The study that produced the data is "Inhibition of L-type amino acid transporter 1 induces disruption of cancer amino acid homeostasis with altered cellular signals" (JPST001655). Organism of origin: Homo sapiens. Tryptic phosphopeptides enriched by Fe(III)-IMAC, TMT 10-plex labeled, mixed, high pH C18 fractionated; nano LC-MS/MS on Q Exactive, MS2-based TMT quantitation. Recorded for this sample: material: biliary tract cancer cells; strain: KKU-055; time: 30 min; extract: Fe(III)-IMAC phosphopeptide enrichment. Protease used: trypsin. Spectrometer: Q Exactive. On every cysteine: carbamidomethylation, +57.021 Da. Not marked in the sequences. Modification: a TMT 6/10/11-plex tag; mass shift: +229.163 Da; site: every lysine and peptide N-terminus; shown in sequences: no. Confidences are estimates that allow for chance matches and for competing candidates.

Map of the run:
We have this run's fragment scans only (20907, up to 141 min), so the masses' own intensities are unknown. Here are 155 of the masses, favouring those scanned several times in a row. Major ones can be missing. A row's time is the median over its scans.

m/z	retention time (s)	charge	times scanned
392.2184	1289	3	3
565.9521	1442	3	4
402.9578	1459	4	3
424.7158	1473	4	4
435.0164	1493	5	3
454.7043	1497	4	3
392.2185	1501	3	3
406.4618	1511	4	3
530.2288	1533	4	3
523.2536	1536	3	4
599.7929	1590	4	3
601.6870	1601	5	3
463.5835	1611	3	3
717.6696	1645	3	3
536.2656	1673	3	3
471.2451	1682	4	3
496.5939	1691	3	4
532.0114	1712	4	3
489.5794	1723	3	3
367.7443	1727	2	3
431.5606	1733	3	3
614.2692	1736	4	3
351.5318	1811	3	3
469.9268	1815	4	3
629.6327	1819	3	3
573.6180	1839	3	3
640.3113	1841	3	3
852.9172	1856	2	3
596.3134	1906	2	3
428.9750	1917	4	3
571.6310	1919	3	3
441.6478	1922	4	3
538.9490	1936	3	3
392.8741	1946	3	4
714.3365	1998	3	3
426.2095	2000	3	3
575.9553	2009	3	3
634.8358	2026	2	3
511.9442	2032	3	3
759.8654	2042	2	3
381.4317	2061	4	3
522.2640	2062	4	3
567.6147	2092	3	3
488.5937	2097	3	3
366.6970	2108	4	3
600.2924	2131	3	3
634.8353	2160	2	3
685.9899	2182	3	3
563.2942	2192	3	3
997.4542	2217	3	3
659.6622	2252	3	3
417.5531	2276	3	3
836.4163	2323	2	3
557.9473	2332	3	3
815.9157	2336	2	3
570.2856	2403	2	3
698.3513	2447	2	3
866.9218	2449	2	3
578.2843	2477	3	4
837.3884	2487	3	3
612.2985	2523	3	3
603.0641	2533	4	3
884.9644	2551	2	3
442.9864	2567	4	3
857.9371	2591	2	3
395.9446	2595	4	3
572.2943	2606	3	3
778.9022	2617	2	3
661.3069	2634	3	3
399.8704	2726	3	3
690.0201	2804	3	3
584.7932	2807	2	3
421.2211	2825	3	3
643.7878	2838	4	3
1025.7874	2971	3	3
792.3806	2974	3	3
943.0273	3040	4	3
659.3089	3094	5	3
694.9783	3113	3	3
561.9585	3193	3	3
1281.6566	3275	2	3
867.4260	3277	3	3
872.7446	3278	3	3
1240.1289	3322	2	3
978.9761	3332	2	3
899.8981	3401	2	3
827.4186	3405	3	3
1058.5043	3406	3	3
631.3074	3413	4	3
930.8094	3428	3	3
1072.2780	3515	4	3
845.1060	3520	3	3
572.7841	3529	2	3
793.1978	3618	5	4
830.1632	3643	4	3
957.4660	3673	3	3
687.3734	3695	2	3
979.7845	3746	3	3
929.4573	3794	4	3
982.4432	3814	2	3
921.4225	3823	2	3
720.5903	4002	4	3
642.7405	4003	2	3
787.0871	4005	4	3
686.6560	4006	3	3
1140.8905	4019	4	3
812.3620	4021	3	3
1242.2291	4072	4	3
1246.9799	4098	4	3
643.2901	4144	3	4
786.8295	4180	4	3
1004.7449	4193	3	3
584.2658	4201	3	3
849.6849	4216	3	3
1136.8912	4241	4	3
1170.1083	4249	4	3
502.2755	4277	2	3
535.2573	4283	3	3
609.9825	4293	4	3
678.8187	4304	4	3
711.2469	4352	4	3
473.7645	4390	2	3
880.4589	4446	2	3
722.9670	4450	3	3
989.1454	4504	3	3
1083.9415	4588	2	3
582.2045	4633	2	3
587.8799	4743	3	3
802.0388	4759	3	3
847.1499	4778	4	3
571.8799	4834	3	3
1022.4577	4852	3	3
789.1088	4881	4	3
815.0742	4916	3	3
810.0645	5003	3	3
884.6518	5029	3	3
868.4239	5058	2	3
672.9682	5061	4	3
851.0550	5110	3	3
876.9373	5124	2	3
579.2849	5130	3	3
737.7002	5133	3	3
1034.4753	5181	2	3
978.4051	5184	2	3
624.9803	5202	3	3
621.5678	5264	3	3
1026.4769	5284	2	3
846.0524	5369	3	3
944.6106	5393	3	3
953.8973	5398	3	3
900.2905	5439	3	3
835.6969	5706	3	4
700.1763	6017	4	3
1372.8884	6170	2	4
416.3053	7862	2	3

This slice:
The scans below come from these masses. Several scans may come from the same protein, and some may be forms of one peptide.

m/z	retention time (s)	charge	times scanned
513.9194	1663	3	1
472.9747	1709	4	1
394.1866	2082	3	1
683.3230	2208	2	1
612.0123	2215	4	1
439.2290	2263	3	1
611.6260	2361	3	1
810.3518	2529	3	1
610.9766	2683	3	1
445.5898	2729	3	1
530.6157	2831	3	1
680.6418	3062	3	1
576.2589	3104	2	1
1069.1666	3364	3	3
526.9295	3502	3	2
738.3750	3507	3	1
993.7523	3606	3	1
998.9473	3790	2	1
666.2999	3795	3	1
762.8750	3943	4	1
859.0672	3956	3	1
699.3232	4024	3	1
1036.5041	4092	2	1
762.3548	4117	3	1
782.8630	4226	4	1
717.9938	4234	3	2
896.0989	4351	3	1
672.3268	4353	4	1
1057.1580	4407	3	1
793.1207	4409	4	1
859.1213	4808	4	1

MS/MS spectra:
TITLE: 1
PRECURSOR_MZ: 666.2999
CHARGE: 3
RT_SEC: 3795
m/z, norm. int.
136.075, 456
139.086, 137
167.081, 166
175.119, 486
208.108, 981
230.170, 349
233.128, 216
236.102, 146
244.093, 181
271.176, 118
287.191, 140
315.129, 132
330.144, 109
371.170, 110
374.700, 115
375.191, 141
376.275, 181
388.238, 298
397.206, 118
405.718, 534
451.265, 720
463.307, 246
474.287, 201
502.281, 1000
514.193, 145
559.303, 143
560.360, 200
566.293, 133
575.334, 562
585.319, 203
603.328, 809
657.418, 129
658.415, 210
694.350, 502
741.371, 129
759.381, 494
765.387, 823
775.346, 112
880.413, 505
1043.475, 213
Suggested sequence: GTNTSS[Phospho]PYDAGADYLR
Probability correct: 70%
Also possible: GTNTS[Phospho]SPYDAGADYLR (25%)
The doubt is over which residue is modified.
Peak labels for the leading candidate: y1 175.119, y3 451.265, y4 566.293, y6 694.350, y7 765.387, y8 880.413, y9 1043.475, b1 287.191, b2 388.238, b3 502.281, b4 603.328, y2-NH3 271.176, b4-H2O 585.319, b6-H3PO4 759.381, a3 474.287, a4 575.334, DAG internal 244.093, DAGA internal 315.129, immonium Y 136.075, intact tag 230.170

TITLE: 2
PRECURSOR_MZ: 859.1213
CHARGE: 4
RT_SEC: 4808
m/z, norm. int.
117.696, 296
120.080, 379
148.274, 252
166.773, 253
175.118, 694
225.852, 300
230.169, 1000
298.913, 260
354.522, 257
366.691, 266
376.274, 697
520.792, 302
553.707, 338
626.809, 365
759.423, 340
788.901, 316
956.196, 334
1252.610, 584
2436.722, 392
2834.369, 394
Suggested sequence: unknown

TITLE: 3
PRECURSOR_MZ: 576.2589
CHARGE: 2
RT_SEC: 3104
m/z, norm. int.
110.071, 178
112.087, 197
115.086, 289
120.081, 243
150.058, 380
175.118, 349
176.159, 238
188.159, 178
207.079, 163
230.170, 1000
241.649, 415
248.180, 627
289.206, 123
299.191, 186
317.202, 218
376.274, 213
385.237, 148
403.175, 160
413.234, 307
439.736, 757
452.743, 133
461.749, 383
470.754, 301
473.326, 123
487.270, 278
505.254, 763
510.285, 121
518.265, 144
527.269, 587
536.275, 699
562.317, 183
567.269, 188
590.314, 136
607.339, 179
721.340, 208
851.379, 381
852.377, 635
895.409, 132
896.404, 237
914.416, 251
Suggested sequence: STS[Phospho]FRGGM
Probability correct: 55%
Also possible: ST[Phospho]SFRGGM (15%); something else (30%)
The doubt is over which residue is modified.
Peak labels for the leading candidate: y1 150.058, y2 207.079, y5 567.269, b1 317.202, y4-NH3 403.175, b3-H3PO4 487.270, b7-H3PO4(2+) 452.743, a1 289.206, precursor-H3PO4(2+) 527.269, immonium R-NH3 112.087, immonium F 120.081, intact tag 230.170

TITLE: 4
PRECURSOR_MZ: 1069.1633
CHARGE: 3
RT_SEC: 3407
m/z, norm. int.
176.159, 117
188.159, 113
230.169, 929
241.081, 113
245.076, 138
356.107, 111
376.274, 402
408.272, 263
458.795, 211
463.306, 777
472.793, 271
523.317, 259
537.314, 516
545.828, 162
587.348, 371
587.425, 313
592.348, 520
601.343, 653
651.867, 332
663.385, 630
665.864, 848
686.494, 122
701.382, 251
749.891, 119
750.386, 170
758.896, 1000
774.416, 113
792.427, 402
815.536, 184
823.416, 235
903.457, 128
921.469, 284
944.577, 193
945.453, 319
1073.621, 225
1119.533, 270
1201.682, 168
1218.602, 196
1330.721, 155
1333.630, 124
Suggested sequence: KVEEEQEADEEDVS[Phospho]EEEAESK
Probability correct: 99%
Peak labels: y1 376.274, y2 463.306, y3 592.348, y4 663.385, y5 792.427, y6 921.469, b1 587.425, b2 686.494, b3 815.536, b3(2+) 408.272, b4 944.577, b4(2+) 472.793, b5 1073.621, b5(2+) 537.314, b6 1201.682, b6(2+) 601.343, b7 1330.721, b7(2+) 665.864, b8(2+) 701.382, b9(2+) 758.896, b10(2+) 823.416, b12(2+) 945.453, y5-H2O 774.416, y6-H2O 903.457, y8-H3PO4 1119.533, y9-H3PO4 1218.602, y10-H3PO4 1333.630, b9-H2O(2+) 749.891, b9-NH3(2+) 750.386, DE internal 245.076, intact tag 230.169

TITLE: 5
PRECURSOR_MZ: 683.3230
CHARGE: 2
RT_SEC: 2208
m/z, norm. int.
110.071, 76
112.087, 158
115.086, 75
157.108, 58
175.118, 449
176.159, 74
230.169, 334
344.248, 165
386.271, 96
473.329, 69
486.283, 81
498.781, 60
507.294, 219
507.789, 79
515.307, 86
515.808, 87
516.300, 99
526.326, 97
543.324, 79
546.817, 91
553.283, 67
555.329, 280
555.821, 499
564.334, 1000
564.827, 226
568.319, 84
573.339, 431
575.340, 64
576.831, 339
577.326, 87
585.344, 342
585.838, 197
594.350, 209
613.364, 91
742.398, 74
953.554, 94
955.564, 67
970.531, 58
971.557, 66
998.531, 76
Suggested sequence: RAS[Phospho]S[Phospho]PFRR
Probability correct: 90%
Peak labels: y1 175.118, y4 575.340, b1 386.271, y1-H2O 157.108, b3-H3PO4 526.326, immonium R-NH3 112.087, intact tag 230.169

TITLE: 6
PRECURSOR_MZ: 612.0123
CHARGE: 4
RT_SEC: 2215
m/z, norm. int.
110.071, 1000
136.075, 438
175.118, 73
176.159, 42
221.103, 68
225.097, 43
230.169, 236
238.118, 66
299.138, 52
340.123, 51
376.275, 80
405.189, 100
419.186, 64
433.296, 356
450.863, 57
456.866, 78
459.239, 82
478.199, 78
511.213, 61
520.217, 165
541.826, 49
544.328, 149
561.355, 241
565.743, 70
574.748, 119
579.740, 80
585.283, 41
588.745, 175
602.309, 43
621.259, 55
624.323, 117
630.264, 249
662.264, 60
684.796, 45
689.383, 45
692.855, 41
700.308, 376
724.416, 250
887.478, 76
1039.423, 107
Suggested sequence: NDS[Phospho]GDHSDHM[Oxidation]HYYQGK
Probability correct: 99%
Peak labels: y1 376.275, y2 433.296, y3 561.355, y4 724.416, y5 887.478, b2 459.239, y3-NH3 544.328, b4-H3PO4 585.283, b5-H3PO4 700.308, b6-H3PO4(2+) 419.186, b8-H3PO4 1039.423, b8-H3PO4(2+) 520.217, b9-H3PO4(2+) 588.745, b10-H3PO4(2+) 662.264, HS internal 225.097, DHS internal 340.123, immonium H 110.071, immonium Y 136.075, intact tag 230.169

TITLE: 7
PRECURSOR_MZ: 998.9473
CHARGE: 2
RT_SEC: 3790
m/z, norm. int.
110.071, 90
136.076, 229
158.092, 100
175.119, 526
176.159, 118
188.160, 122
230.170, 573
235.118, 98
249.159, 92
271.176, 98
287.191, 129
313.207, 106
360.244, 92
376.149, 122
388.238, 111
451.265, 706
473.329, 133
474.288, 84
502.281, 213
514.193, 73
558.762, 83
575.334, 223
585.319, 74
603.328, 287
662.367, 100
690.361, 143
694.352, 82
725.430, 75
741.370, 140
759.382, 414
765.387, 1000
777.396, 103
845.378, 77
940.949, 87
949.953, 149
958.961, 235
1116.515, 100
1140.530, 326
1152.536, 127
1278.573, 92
Suggested sequence: GTNTSS[Phospho]PYDAGADYLR
Probability correct: 98%
Peak labels: y1 175.119, y3 451.265, y6 694.352, y7 765.387, y10 1140.530, b1 287.191, b2 388.238, b3 502.281, b4 603.328, b5 690.361, y1-NH3 158.092, y2-NH3 271.176, b4-H2O 585.319, b6-H3PO4 759.382, a2 360.244, a3 474.288, a4 575.334, a5 662.367, precursor-H3PO4(2+) 949.953, PYD internal 376.149, immonium Y 136.076, intact tag 230.170

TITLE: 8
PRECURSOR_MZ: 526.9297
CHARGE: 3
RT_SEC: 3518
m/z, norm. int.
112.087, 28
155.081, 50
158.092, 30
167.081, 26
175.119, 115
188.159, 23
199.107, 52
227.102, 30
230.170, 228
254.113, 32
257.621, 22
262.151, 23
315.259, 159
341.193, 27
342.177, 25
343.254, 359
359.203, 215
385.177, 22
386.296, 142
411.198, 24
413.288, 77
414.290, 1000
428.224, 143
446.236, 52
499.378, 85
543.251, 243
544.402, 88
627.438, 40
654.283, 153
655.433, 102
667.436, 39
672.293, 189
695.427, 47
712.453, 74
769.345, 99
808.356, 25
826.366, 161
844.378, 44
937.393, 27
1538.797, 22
Suggested sequence: LAIQGPEDS[Phospho]PSR
Probability correct: 99%
Peak labels: y1 175.119, y2 262.151, y3 359.203, b1 343.254, b2 414.290, b4 655.433, b5 712.453, y1-NH3 158.092, y3-H2O 341.193, y3-NH3 342.177, y4-H3PO4 428.224, y5-H3PO4 543.251, y6-H3PO4 672.293, y7-H3PO4 769.345, y7-H3PO4(2+) 385.177, y8-H3PO4 826.366, b5-NH3 695.427, a1 315.259, a2 386.296, a3 499.378, a4 627.438, GP internal 155.081, PE-CO internal 199.107, PE internal 227.102, immonium R-NH3 112.087, intact tag 230.170

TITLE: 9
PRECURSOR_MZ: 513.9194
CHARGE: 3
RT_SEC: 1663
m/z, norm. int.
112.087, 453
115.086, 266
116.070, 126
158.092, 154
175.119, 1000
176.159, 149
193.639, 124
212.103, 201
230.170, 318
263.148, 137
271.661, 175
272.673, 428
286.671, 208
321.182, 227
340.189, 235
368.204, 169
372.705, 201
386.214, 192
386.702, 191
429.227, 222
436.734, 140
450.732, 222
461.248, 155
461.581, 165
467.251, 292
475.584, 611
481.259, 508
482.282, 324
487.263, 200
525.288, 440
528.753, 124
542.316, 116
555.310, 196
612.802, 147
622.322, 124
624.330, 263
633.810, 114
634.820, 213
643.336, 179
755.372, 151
Suggested sequence: RGES[Phospho]MQPNRR
Probability correct: 99%
Peak labels: y1 175.119, y4 542.316, y4(2+) 271.661, b1(2+) 193.639, b3(2+) 286.671, y1-NH3 158.092, y4-NH3 525.288, y4-NH3(2+) 263.148, y9-H3PO4(2+) 528.753, b3-NH3 555.310, b4-H3PO4(2+) 321.182, b5-H3PO4(2+) 386.702, b6-H3PO4(2+) 450.732, precursor-H3PO4(3+) 481.259, PNR internal 368.204, immonium R-NH3 112.087, intact tag 230.170

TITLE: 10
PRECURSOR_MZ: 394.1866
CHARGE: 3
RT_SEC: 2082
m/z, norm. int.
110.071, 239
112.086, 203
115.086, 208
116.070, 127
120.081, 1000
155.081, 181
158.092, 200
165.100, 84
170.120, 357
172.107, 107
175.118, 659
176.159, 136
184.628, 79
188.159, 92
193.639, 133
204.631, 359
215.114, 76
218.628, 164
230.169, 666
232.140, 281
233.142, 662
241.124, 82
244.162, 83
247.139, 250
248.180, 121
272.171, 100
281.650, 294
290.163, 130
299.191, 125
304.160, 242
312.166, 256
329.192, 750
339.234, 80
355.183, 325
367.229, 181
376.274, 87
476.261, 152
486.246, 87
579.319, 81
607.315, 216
Suggested sequence: HS[Phospho]GNFPGR
Probability correct: 99%
Peak labels: y1 175.118, y2 232.140, y3 329.192, y3(2+) 165.100, y4 476.261, b1 367.229, y1-NH3 158.092, y2-NH3 215.114, y3-NH3 312.166, b2-H3PO4(2+) 218.628, b3-H3PO4(2+) 247.139, b4-H3PO4 607.315, b4-H3PO4(2+) 304.160, a1 339.234, PG internal 155.081, immonium H 110.071, immonium R-NH3 112.086, immonium F 120.081, intact tag 230.169

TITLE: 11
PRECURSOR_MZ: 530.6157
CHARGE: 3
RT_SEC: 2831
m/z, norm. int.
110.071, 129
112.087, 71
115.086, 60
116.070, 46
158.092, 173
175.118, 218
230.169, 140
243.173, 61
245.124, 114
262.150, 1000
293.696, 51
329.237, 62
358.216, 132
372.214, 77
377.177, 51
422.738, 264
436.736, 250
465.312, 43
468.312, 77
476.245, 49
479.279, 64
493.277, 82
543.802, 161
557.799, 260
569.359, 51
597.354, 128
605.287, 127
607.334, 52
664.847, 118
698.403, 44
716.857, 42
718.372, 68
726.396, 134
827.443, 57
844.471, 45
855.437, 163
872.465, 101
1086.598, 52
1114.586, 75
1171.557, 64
Suggested sequence: VREEEIEVDSR
Probability correct: 99%
Peak labels: y1 175.118, y2 262.150, y3 377.177, y4 476.245, y5 605.287, y6 718.372, b1 329.237, b2(2+) 243.173, b4(2+) 372.214, b5 872.465, b5(2+) 436.736, b6(2+) 493.277, b7 1114.586, b7(2+) 557.799, b8(2+) 607.334, b9(2+) 664.847, y1-NH3 158.092, y2-NH3 245.124, b2-NH3 468.312, b3-NH3 597.354, b4-NH3 726.396, b5-NH3 855.437, a5 844.471, a7 1086.598, immonium R-NH3 112.087, intact tag 230.169

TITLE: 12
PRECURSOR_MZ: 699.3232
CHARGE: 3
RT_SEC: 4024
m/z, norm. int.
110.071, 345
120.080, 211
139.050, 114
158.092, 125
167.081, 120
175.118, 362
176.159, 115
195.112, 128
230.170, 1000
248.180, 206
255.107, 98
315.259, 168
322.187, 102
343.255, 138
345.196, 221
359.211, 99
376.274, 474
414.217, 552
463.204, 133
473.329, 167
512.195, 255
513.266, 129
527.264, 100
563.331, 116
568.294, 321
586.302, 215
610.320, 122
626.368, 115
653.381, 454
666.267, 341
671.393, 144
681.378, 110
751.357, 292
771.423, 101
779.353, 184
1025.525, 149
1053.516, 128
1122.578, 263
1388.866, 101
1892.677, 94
Suggested sequence: DS[Phospho]PGIPPS[Phospho]ANAHQLFR
Probability correct: 99%
Peak labels: y1 175.118, y2 322.187, y4 563.331, y6 771.423, b1 345.196, b2 512.195, b4 666.267, b5 779.353, y1-NH3 158.092, y9-H3PO4 1025.525, y9-H3PO4(2+) 513.266, y10-H3PO4 1122.578, y11-H3PO4(2+) 610.320, b2-H3PO4 414.217, b4-H3PO4 568.294, b5-H3PO4 681.378, a5 751.357, PP internal 195.112, immonium H 110.071, immonium F 120.080, intact tag 230.170

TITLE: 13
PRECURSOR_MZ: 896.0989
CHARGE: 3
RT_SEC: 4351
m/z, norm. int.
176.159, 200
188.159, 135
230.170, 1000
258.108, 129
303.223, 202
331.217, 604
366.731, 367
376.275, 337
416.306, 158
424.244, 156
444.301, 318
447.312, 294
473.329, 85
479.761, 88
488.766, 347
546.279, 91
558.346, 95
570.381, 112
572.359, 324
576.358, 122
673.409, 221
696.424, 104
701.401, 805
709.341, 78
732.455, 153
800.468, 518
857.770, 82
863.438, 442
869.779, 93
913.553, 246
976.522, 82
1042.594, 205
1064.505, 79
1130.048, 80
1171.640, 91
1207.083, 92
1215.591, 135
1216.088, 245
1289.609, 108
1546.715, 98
Suggested sequence: TIQEVLEEQS[Phospho]EDEDREAK
Probability correct: 99%
Peak labels: y1 376.275, y2 447.312, y3 576.358, y4 732.455, y4(2+) 366.731, y5(2+) 424.244, y6 976.522, y6(2+) 488.766, y7(2+) 546.279, b1 331.217, b2 444.301, b3 572.359, b4 701.401, b5 800.468, b6 913.553, b7 1042.594, b8 1171.640, y3-H2O 558.346, y6-H2O(2+) 479.761, y9-H3PO4 1289.609, y10-H3PO4(2+) 709.341, y11-H3PO4 1546.715, a1 303.223, a2 416.306, a4 673.409, precursor-H3PO4(3+) 863.438, QE internal 258.108, intact tag 230.170

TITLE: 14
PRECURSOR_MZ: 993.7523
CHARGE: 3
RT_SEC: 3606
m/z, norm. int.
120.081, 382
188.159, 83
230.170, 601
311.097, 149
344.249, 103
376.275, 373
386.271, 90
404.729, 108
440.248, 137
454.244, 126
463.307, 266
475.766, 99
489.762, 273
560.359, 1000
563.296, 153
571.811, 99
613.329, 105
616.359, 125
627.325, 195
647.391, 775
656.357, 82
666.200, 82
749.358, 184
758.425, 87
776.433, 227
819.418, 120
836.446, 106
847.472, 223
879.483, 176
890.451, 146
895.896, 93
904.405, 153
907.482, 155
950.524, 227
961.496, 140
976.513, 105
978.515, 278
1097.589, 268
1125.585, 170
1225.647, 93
Suggested sequence: RTEGYAAFQEDS[Phospho]S[Phospho]GDEAESPSK
Probability correct: 90%
Peak labels: y1 376.275, y2 463.307, y3 560.359, y4 647.391, y5 776.433, y6 847.472, y7 976.513, b1 386.271, b3 616.359, b5 836.446, b6 907.482, b6(2+) 454.244, b7 978.515, b7(2+) 489.762, b8 1125.585, b8(2+) 563.296, b9(2+) 627.325, b11(2+) 749.358, y5-H2O 758.425, b4-NH3 656.357, b5-NH3 819.418, b6-NH3 890.451, b7-NH3 961.496, a6 879.483, a7 950.524, a8 1097.589, immonium F 120.081, intact tag 230.170

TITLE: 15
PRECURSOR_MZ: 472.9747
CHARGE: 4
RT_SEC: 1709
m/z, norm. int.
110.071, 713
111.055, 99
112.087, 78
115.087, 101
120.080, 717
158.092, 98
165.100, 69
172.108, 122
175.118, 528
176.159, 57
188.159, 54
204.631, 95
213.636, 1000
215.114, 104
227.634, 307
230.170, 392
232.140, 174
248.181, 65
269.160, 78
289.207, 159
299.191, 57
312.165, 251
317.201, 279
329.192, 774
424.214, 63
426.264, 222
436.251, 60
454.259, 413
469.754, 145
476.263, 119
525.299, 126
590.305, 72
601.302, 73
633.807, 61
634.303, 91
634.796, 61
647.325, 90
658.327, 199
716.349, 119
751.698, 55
Relative to scan 10, the neutral mass is about 708.33 Da heavier. Shared peaks include that scan's y1, y2, y3, y3(2+) and y4.
Suggested sequence: SHAQERHS[Phospho]GNFPGR
Probability correct: 99%
Peak labels: y1 175.118, y2 232.140, y3 329.192, y3(2+) 165.100, y4 476.263, y5 590.305, y6 647.325, b1 317.201, b2 454.259, b2(2+) 227.634, b3 525.299, b6(2+) 469.754, y1-NH3 158.092, y2-NH3 215.114, y3-NH3 312.165, y7-H3PO4 716.349, y11-H3PO4(2+) 633.807, b2-H2O 436.251, b9-H3PO4(2+) 601.302, b10-H3PO4(2+) 658.327, a1 289.207, a2 426.264, immonium H 110.071, immonium R-NH3 112.087, immonium F 120.080, intact tag 230.170, y11-H3PO4(2+) isotope 634.303

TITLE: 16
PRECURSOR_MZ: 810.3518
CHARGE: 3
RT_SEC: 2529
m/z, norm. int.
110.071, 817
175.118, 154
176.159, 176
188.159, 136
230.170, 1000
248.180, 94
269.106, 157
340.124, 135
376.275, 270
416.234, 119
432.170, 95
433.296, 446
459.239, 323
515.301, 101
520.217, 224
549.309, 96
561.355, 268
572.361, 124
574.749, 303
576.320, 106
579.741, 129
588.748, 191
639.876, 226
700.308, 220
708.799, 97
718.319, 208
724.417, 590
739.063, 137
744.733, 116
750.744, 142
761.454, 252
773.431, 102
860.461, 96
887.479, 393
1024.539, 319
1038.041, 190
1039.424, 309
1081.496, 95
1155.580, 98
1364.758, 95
Compared with scan 6, this peptide measures about 15.99 Da lighter. Recurring here: scan 6's b2, y1, y2, y3, y4 and y5.
Suggested sequence: NDSGDHS[Phospho]DHMHYYQGK
Probability correct: 90%
Also possible: NDS[Phospho]GDHSDHMHYYQGK (10%)
The doubt is over which residue is modified.
Peak labels for the leading candidate: y1 376.275, y2 433.296, y3 561.355, y4 724.417, y5 887.479, y6 1024.539, y7 1155.580, b2 459.239, b5 718.319, b5-H2O 700.308, b8-H3PO4 1039.424, b8-H3PO4(2+) 520.217, b9-H3PO4(2+) 588.748, HM internal 269.106, MHY internal 432.170, immonium H 110.071, intact tag 230.170

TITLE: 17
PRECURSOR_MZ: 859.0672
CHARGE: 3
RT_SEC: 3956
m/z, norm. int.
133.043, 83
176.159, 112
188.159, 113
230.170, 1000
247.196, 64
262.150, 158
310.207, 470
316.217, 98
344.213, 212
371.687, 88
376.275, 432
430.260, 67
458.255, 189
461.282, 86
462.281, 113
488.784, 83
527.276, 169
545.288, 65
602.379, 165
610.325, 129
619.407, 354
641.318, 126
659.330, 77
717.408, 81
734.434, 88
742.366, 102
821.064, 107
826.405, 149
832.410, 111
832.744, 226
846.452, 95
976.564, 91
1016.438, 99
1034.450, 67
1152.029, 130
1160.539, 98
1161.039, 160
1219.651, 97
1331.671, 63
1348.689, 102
Suggested sequence: NNSNT[Phospho]CNIENELEDSRK
Probability correct: 95%
Peak labels: y1 376.275, y3 619.407, y3(2+) 310.207, y4 734.434, y6 976.564, y6(2+) 488.784, y8 1219.651, y8(2+) 610.325, y9 1348.689, b1 344.213, b2 458.255, b3 545.288, b4 659.330, y3-NH3 602.379, y4-NH3 717.408, y5-NH3 846.452, y9-NH3 1331.671, b3-H2O 527.276, b4-H2O 641.318, b5-H3PO4 742.366, b7-H3PO4 1016.438, a1 316.217, a2 430.260, precursor-H3PO4(3+) 826.405, immonium C(cam) 133.043, intact tag 230.170

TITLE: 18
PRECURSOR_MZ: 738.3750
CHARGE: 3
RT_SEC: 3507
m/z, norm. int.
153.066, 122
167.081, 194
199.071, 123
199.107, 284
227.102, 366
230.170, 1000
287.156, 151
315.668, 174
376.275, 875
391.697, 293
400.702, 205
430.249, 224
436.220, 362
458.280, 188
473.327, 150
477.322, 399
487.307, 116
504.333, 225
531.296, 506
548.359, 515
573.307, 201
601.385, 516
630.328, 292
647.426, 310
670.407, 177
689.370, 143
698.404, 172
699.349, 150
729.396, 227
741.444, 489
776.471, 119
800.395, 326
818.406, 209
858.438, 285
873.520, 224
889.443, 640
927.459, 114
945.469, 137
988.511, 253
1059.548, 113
Suggested sequence: AETPTESVS[Phospho]EPEVATK
Probability correct: 85%
Also possible: AETPTES[Phospho]VSEPEVATK (5%)
The doubt is over which residue is modified.
Peak labels for the leading candidate: y1 376.275, y2 477.322, y3 548.359, y4 647.426, y5 776.471, y6 873.520, b2 430.249, b3 531.296, b5 729.396, b6 858.438, b7 945.469, b7-H2O 927.459, intact tag 230.170

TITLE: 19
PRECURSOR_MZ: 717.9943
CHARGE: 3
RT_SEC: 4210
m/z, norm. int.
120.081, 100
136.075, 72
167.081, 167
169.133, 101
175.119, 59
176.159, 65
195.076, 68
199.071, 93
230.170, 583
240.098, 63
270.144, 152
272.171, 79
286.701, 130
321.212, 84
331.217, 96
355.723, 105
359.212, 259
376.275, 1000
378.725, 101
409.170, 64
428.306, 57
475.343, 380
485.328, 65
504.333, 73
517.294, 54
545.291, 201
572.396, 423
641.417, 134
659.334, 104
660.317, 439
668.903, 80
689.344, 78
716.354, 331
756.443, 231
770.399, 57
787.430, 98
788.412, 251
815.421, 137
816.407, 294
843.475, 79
Suggested sequence: EWNGVVS[Phospho]ESDS[Phospho]PVK with an M+1 precursor
Probability correct: 95%
Peak labels: y1 376.275, y2 475.343, y3 572.396, y3(2+) 286.701, b1 359.212, b2 545.291, b3 659.334, b4 716.354, b5 815.421, y4-H3PO4 641.417, y4-H3PO4(2+) 321.212, y5-H3PO4 756.443, y5-H3PO4(2+) 378.725, y6-H3PO4 843.475, a1 331.217, a2 517.294, a5 787.430, intact tag 230.170

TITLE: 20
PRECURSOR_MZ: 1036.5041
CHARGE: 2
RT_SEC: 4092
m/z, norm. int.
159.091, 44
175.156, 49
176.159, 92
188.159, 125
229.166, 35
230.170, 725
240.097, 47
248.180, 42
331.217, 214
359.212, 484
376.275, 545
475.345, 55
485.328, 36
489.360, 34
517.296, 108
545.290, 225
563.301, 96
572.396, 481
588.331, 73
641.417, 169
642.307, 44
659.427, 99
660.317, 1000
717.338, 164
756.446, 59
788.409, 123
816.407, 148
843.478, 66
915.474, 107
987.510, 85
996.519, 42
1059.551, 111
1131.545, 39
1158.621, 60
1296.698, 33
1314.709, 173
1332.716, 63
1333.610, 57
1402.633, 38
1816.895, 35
Suggested sequence: EWN[Deamidated]GVVS[Phospho]ESDSPVK
Probability correct: 90%
Peak labels: y1 376.275, y2 475.345, y3 572.396, y4 659.427, b1 359.212, b2 545.290, b3 660.317, b4 717.338, b5 816.407, b6 915.474, y4-H2O 641.417, y5-H2O 756.446, y6-H2O 843.478, y8-H3PO4 1059.551, y9-H3PO4 1158.621, y11-H3PO4 1314.709, b3-H2O 642.307, b11-H3PO4 1402.633, a1 331.217, a2 517.296, a5 788.409, precursor-H3PO4(2+) 987.510, immonium W 159.091, intact tag 230.170

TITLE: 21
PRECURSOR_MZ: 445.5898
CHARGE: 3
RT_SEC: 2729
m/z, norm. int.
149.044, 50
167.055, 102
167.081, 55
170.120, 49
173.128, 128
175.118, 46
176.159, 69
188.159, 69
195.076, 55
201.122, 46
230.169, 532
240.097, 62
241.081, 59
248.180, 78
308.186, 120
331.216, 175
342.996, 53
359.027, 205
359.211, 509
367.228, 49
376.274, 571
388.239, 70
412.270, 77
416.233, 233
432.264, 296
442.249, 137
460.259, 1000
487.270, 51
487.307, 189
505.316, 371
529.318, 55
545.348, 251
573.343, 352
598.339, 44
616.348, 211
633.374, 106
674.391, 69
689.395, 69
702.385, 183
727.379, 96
Suggested sequence: ETIEQEK
Probability correct: 99%
Peak labels: y1 376.274, y2 505.316, y3 633.374, b1 359.211, b2 460.259, b3 573.343, b4 702.385, y2-H2O 487.307, y3-NH3 616.348, y3-H2O(2+) 308.186, b2-H2O 442.249, a1 331.216, a2 432.264, a3 545.348, a4 674.391, intact tag 230.169

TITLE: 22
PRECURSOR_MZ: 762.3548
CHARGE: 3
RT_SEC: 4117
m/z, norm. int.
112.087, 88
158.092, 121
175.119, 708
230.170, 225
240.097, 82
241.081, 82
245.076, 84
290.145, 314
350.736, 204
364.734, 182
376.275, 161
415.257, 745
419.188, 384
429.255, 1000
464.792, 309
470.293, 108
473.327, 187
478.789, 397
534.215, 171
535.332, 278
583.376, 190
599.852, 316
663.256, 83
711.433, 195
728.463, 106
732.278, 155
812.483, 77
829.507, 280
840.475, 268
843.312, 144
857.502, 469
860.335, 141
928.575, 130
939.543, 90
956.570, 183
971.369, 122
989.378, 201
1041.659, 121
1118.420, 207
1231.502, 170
Suggested sequence: RTIQEVLEEQS[Phospho]EDEDR
Probability correct: 99%
Peak labels: y1 175.119, y2 290.145, y3 419.188, y4 534.215, y5 663.256, b4 728.463, b4(2+) 364.734, b5 857.502, b5(2+) 429.255, b6 956.570, b6(2+) 478.789, b7(2+) 535.332, b8(2+) 599.852, y1-NH3 158.092, y6-H3PO4 732.278, y7-H3PO4 860.335, y8-H3PO4 989.378, y9-H3PO4 1118.420, y10-H3PO4 1231.502, b2-NH3 470.293, b3-NH3 583.376, b4-NH3 711.433, b5-NH3 840.475, b6-NH3 939.543, a5 829.507, a6 928.575, ED internal 245.076, immonium R-NH3 112.087, intact tag 230.170

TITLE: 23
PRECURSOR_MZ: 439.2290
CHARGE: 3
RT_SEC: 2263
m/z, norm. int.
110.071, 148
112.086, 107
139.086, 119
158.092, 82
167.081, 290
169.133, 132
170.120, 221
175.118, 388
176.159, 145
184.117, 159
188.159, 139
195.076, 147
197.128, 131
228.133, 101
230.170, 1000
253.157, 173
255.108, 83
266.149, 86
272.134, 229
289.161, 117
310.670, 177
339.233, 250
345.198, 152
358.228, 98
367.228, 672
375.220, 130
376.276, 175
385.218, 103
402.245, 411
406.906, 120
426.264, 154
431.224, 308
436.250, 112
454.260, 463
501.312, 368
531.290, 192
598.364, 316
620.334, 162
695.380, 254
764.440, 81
Suggested sequence: HSPS[Phospho]PVLNR
Probability correct: 98%
Peak labels: y1 175.118, y2 289.161, y3 402.245, y4 501.312, y5 598.364, b1 367.228, b1(2+) 184.117, b2 454.260, y1-NH3 158.092, y2-NH3 272.134, y3-NH3 385.218, y7-H3PO4 764.440, b2-H2O 436.250, b4-H3PO4 620.334, b4-H3PO4(2+) 310.670, a1 339.233, a2 426.264, PV-CO internal 169.133, PV internal 197.128, LN internal 228.133, immonium H 110.071, immonium R-NH3 112.086, intact tag 230.170

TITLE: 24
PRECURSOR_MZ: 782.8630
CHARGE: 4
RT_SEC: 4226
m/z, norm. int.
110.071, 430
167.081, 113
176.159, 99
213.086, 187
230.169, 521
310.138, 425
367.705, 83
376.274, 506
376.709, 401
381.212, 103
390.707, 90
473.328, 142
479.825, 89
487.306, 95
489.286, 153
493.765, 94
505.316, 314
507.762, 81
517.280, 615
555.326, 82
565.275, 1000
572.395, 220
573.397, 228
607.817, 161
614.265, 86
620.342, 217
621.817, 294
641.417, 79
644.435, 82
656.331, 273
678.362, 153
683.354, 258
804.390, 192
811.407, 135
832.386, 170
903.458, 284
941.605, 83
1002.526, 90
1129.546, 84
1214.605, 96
Suggested sequence: TGEPS[Phospho]PPHDILHEPPDVVS[Phospho]DDEK
Probability correct: 99%
Peak labels: y1 376.274, y2 505.316, y3 620.342, b3 517.280, b9(2+) 614.265, y2-H2O 487.306, y5-H3PO4 804.390, y6-H3PO4 903.458, y7-H3PO4 1002.526, y9-H3PO4 1214.605, y10-H3PO4(2+) 656.331, b5-H3PO4 683.354, b8-H3PO4(2+) 507.762, b9-H3PO4 1129.546, b9-H3PO4(2+) 565.275, b10-H3PO4(2+) 621.817, b11-H3PO4(2+) 678.362, b13-H3PO4(2+) 811.407, a3 489.286, PD internal 213.086, PPD internal 310.138, immonium H 110.071, intact tag 230.169

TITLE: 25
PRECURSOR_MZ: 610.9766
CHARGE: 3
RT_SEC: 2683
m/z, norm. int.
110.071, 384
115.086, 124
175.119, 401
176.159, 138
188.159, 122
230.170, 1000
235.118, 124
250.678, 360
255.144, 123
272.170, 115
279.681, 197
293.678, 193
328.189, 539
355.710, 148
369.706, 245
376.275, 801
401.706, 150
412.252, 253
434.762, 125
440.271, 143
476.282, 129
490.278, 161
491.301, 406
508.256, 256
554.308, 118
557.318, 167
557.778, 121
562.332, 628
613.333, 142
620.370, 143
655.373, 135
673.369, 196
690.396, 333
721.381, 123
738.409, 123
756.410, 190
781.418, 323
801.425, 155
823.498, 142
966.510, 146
Suggested sequence: RAES[Phospho]M[Oxidation]LQQADK
Probability correct: 99%
Peak labels: y1 376.275, y2 491.301, y4 690.396, b3(2+) 293.678, y4-NH3 673.369, y5-NH3 801.425, b4-H3PO4 655.373, b4-H3PO4(2+) 328.189, b5-H3PO4(2+) 401.706, intact tag 230.170

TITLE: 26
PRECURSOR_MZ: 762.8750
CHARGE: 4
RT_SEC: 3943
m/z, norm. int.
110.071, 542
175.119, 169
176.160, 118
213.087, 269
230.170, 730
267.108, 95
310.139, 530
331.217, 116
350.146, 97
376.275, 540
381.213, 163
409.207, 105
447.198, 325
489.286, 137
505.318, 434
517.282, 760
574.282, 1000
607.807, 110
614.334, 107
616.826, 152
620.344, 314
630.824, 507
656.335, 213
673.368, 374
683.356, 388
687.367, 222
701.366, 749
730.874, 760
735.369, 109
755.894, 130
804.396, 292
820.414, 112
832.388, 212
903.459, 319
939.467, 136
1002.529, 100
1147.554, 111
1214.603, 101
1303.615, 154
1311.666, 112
Relative to scan 24, the neutral mass is about 79.95 Da lighter. Shared peaks include scan 24's b3, y1, y2 and y3. Moved by the same mass, divided by the ion's charge: that scan's b9(2+) to 574.282.
Suggested sequence: TGEPSPPHDILHEPPDVVS[Phospho]DDEK
Probability correct: 90%
Peak labels: y1 376.275, y2 505.318, y3 620.344, y4 735.369, b1 331.217, b3 517.282, b4 614.334, b5 701.366, b9 1147.554, b9(2+) 574.282, b10(2+) 630.824, b11(2+) 687.367, b12(2+) 755.894, b13(2+) 820.414, y5-H3PO4 804.396, y6-H3PO4 903.459, y7-H3PO4 1002.529, y9-H3PO4 1214.603, y9-H3PO4(2+) 607.807, y10-H3PO4 1311.666, y10-H3PO4(2+) 656.335, a3 489.286, a5 673.368, PD internal 213.087, HE internal 267.108, PPD internal 310.139, PHD internal 350.146, PPDV internal 409.207, PPHD internal 447.198, immonium H 110.071, intact tag 230.170

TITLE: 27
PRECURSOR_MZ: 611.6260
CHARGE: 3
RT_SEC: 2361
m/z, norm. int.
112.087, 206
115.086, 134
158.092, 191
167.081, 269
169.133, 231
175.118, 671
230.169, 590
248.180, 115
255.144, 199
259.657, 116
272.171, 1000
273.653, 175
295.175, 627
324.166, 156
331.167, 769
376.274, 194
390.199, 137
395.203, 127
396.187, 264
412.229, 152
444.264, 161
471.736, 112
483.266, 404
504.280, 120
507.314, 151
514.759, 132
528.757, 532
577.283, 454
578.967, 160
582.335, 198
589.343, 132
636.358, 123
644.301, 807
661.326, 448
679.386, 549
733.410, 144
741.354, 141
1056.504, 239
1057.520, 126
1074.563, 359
Suggested sequence: CRDPPSNPVAAS[Phospho]PR
Probability correct: 99%
Peak labels: y1 175.118, y2 272.171, b1 390.199, b2(2+) 273.653, b3 661.326, b3(2+) 331.167, b6(2+) 471.736, b7 1056.504, b7(2+) 528.757, b8(2+) 577.283, y1-NH3 158.092, y2-NH3 255.144, y4-H3PO4 412.229, y5-H3PO4 483.266, y6-H3PO4 582.335, y7-H3PO4 679.386, y11-H3PO4 1074.563, b4-NH3 741.354, precursor-H3PO4(3+) 578.967, PPSN internal 396.187, immonium R-NH3 112.087, intact tag 230.169

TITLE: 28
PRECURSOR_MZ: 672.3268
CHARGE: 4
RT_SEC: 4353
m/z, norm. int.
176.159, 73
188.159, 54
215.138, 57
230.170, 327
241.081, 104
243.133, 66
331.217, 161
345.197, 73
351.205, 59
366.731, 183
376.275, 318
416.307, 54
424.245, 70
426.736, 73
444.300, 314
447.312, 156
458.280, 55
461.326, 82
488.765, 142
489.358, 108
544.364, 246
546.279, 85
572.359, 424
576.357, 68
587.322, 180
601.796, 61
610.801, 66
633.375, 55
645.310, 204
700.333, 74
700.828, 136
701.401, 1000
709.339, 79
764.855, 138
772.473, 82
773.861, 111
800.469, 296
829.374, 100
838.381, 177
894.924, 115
Same neutral mass as scan 13, in a different charge state and at about the same time. Shared peaks include scan 13's b5, y1, y2, y3, y4(2+), y5(2+), y6(2+) and y7(2+).
Suggested sequence: TIQEVLEEQS[Phospho]EDEDREAK
Probability correct: 99%
Peak labels: y1 376.275, y2 447.312, y3 576.357, y4(2+) 366.731, y5(2+) 424.245, y6(2+) 488.765, y7(2+) 546.279, y8(2+) 610.801, b1 331.217, b2 444.300, b3 572.359, b4 701.401, b5 800.469, y8-H2O(2+) 601.796, y9-H3PO4(2+) 645.310, y10-H3PO4(2+) 709.339, y11-H3PO4(2+) 773.861, y12-H3PO4(2+) 838.381, y13-H3PO4(2+) 894.924, a2 416.307, a3 544.364, a5 772.473, LE-CO internal 215.138, LE internal 243.133, intact tag 230.170

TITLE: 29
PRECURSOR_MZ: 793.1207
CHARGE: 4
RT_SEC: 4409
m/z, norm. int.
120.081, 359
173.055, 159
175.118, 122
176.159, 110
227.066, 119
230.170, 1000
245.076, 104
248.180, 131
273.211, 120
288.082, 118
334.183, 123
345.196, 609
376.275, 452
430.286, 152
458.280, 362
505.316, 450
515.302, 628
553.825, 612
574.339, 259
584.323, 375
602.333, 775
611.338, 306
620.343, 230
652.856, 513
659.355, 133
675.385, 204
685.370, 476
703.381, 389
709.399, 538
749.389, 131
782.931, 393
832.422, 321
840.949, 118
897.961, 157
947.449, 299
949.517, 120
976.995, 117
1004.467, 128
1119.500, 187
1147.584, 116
Suggested sequence: DLGSTEDGDGTDDFLT[Phospho]DKEDEK
Probability correct: 99%
Peak labels: y1 376.275, y2 505.316, y3 620.343, y4 749.389, y5(2+) 553.825, y6(2+) 611.338, b1 345.196, b2 458.280, b3 515.302, b4 602.333, b5 703.381, b6 832.422, b7 947.449, b8 1004.467, b9 1119.500, y7-H3PO4(2+) 652.856, y8-H3PO4(2+) 709.399, y9-H3PO4(2+) 782.931, y11-H3PO4(2+) 897.961, y13-H3PO4(2+) 976.995, b4-H2O 584.323, b5-H2O 685.370, a2 430.286, a4 574.339, a5 675.385, DG internal 173.055, ED-H2O internal 227.066, ED internal 245.076, DGD internal 288.082, immonium F 120.081, intact tag 230.170

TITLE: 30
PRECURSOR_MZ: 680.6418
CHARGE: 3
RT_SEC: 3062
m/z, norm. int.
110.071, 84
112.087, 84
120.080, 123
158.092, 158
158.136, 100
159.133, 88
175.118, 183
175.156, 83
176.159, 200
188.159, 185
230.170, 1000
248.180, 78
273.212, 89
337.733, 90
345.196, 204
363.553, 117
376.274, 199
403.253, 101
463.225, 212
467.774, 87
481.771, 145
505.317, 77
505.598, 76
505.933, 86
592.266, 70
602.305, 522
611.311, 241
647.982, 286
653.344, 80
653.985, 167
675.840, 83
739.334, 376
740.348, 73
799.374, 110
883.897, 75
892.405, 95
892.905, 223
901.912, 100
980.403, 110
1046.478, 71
Suggested sequence: DKMEGS[Phospho]DFESSGGR
Probability correct: 90%
Peak labels: y1 175.118, y5 463.225, y6 592.266, y7 739.334, b1 345.196, b4(2+) 481.771, y1-NH3 158.092, y10-H3PO4 980.403, y13-H3PO4(2+) 799.374, b7-H3PO4(2+) 602.305, b8-H3PO4(2+) 675.840, precursor-H3PO4(3+) 647.982, immonium R-NH3 112.087, immonium F 120.080, intact tag 230.170

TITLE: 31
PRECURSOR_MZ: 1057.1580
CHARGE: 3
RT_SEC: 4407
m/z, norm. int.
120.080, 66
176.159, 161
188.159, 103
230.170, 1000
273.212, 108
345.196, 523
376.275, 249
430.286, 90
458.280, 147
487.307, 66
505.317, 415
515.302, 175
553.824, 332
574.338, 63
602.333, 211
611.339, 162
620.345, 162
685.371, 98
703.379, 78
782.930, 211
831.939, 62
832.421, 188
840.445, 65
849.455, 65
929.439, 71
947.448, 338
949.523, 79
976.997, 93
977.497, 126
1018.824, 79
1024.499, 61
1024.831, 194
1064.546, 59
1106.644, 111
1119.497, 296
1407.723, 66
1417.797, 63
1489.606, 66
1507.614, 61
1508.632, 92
Same neutral mass as scan 29, at another charge and at about the same time. Recurring here: scan 29's b6, b7, b9, y1, y2, y3, y5(2+) and y6(2+).
Suggested sequence: DLGSTEDGDGTDDFLT[Phospho]DKEDEK
Probability correct: 98%
Peak labels: y1 376.275, y2 505.317, y3 620.345, y5 1106.644, y5(2+) 553.824, y6(2+) 611.339, b1 345.196, b2 458.280, b3 515.302, b4 602.333, b5 703.379, b6 832.421, b7 947.448, b9 1119.497, b13 1507.614, y8-H3PO4 1417.797, y9-H3PO4(2+) 782.930, y10-H3PO4(2+) 840.445, y13-H3PO4(2+) 976.997, b5-H2O 685.371, b7-H2O 929.439, b13-H2O 1489.606, a2 430.286, a3 487.307, a4 574.338, precursor-H3PO4(3+) 1024.499, immonium F 120.080, intact tag 230.170, y13-H3PO4(2+) isotope 977.497, precursor-H3PO4(3+) isotope 1024.831

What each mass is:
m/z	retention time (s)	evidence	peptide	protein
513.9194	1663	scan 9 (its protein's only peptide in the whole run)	RGES[Phospho]MQPNRR	EIF3G (rests on one peptide)
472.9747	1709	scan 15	SHAQERHS[Phospho]GNFPGR	RBM6
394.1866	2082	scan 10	HS[Phospho]GNFPGR	RBM6
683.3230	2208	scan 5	RAS[Phospho]S[Phospho]PFRR	NOLC1
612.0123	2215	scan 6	NDS[Phospho]GDHSDHM[Oxidation]HYYQGK	RBM6
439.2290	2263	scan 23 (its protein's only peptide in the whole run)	HSPS[Phospho]PVLNR	SPATA6 (rests on one peptide)
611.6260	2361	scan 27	CRDPPSNPVAAS[Phospho]PR	ZNF280C
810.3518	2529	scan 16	NDSGDHS[Phospho]DHMHYYQGK (site uncertain)	RBM6
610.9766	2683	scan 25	RAES[Phospho]M[Oxidation]LQQADK	PLS3
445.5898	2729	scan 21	ETIEQEK	TMSB4X (or a close relative)
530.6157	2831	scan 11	VREEEIEVDSR	NOLC1
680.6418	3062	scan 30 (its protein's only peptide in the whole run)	DKMEGS[Phospho]DFESSGGR	ING5 (rests on one peptide)
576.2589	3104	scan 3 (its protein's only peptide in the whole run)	STS[Phospho]FRGGM (uncertain)	KRT18 (or a close relative), if the peptide is right (rests on one peptide)
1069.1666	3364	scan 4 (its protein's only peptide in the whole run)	KVEEEQEADEEDVS[Phospho]EEEAESK	TMX1 (rests on one peptide)
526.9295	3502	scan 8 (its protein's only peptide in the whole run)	LAIQGPEDS[Phospho]PSR	MLF2 (rests on one peptide)
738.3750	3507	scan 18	AETPTESVS[Phospho]EPEVATK (site uncertain)	LIG1
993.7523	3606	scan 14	RTEGYAAFQEDS[Phospho]S[Phospho]GDEAESPSK	RALBP1
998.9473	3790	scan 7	GTNTSS[Phospho]PYDAGADYLR	ZNF280C
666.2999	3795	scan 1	GTNTSS[Phospho]PYDAGADYLR (site uncertain)	ZNF280C
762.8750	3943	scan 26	TGEPSPPHDILHEPPDVVS[Phospho]DDEK	RALBP1
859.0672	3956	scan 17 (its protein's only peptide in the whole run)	NNSNT[Phospho]CNIENELEDSRK	ATAD2 (rests on one peptide)
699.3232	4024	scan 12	DS[Phospho]PGIPPS[Phospho]ANAHQLFR	RPS6KA3
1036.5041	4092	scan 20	EWN[Deamidated]GVVS[Phospho]ESDSPVK	LIG1
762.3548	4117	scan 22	RTIQEVLEEQS[Phospho]EDEDR	LIG1
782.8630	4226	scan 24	TGEPS[Phospho]PPHDILHEPPDVVS[Phospho]DDEK	RALBP1
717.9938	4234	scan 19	EWNGVVS[Phospho]ESDS[Phospho]PVK with an M+1 precursor	LIG1
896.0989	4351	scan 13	TIQEVLEEQS[Phospho]EDEDREAK	LIG1
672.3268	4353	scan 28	TIQEVLEEQS[Phospho]EDEDREAK	LIG1
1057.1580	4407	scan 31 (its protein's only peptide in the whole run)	DLGSTEDGDGTDDFLT[Phospho]DKEDEK	SURF2 (rests on one peptide)
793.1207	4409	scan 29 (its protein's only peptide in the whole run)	DLGSTEDGDGTDDFLT[Phospho]DKEDEK	SURF2 (rests on one peptide)
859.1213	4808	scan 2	no label	-

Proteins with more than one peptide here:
- Scans 1, 7 and 27: 2 peptides of Zinc finger protein 280C (ZNF280C, Q8ND82). These scans cover residues 94-107 and 222-237 of its 737 residues.
- Scans 5 and 11: 2 peptides of Nucleolar and coiled-body phosphoprotein 1 (NOLC1, Q14978). These scans cover residues 620-638 of its 699 residues.
- Scans 6, 10, 15 and 16: 3 peptides of RNA-binding protein 6 (RBM6, P78332). These scans cover residues 37-50 and 744-759 of its 1123 residues.
- Scans 13, 18, 19, 20, 22 and 28: 4 peptides of DNA ligase 1 (LIG1, P18858). These scans cover residues 41-54, 131-149 and 193-208 of its 919 residues.
- Scans 14, 24 and 26: 2 peptides of RalA-binding protein 1 (RALBP1, Q15311). These scans cover residues 44-66 and 81-102 of its 655 residues.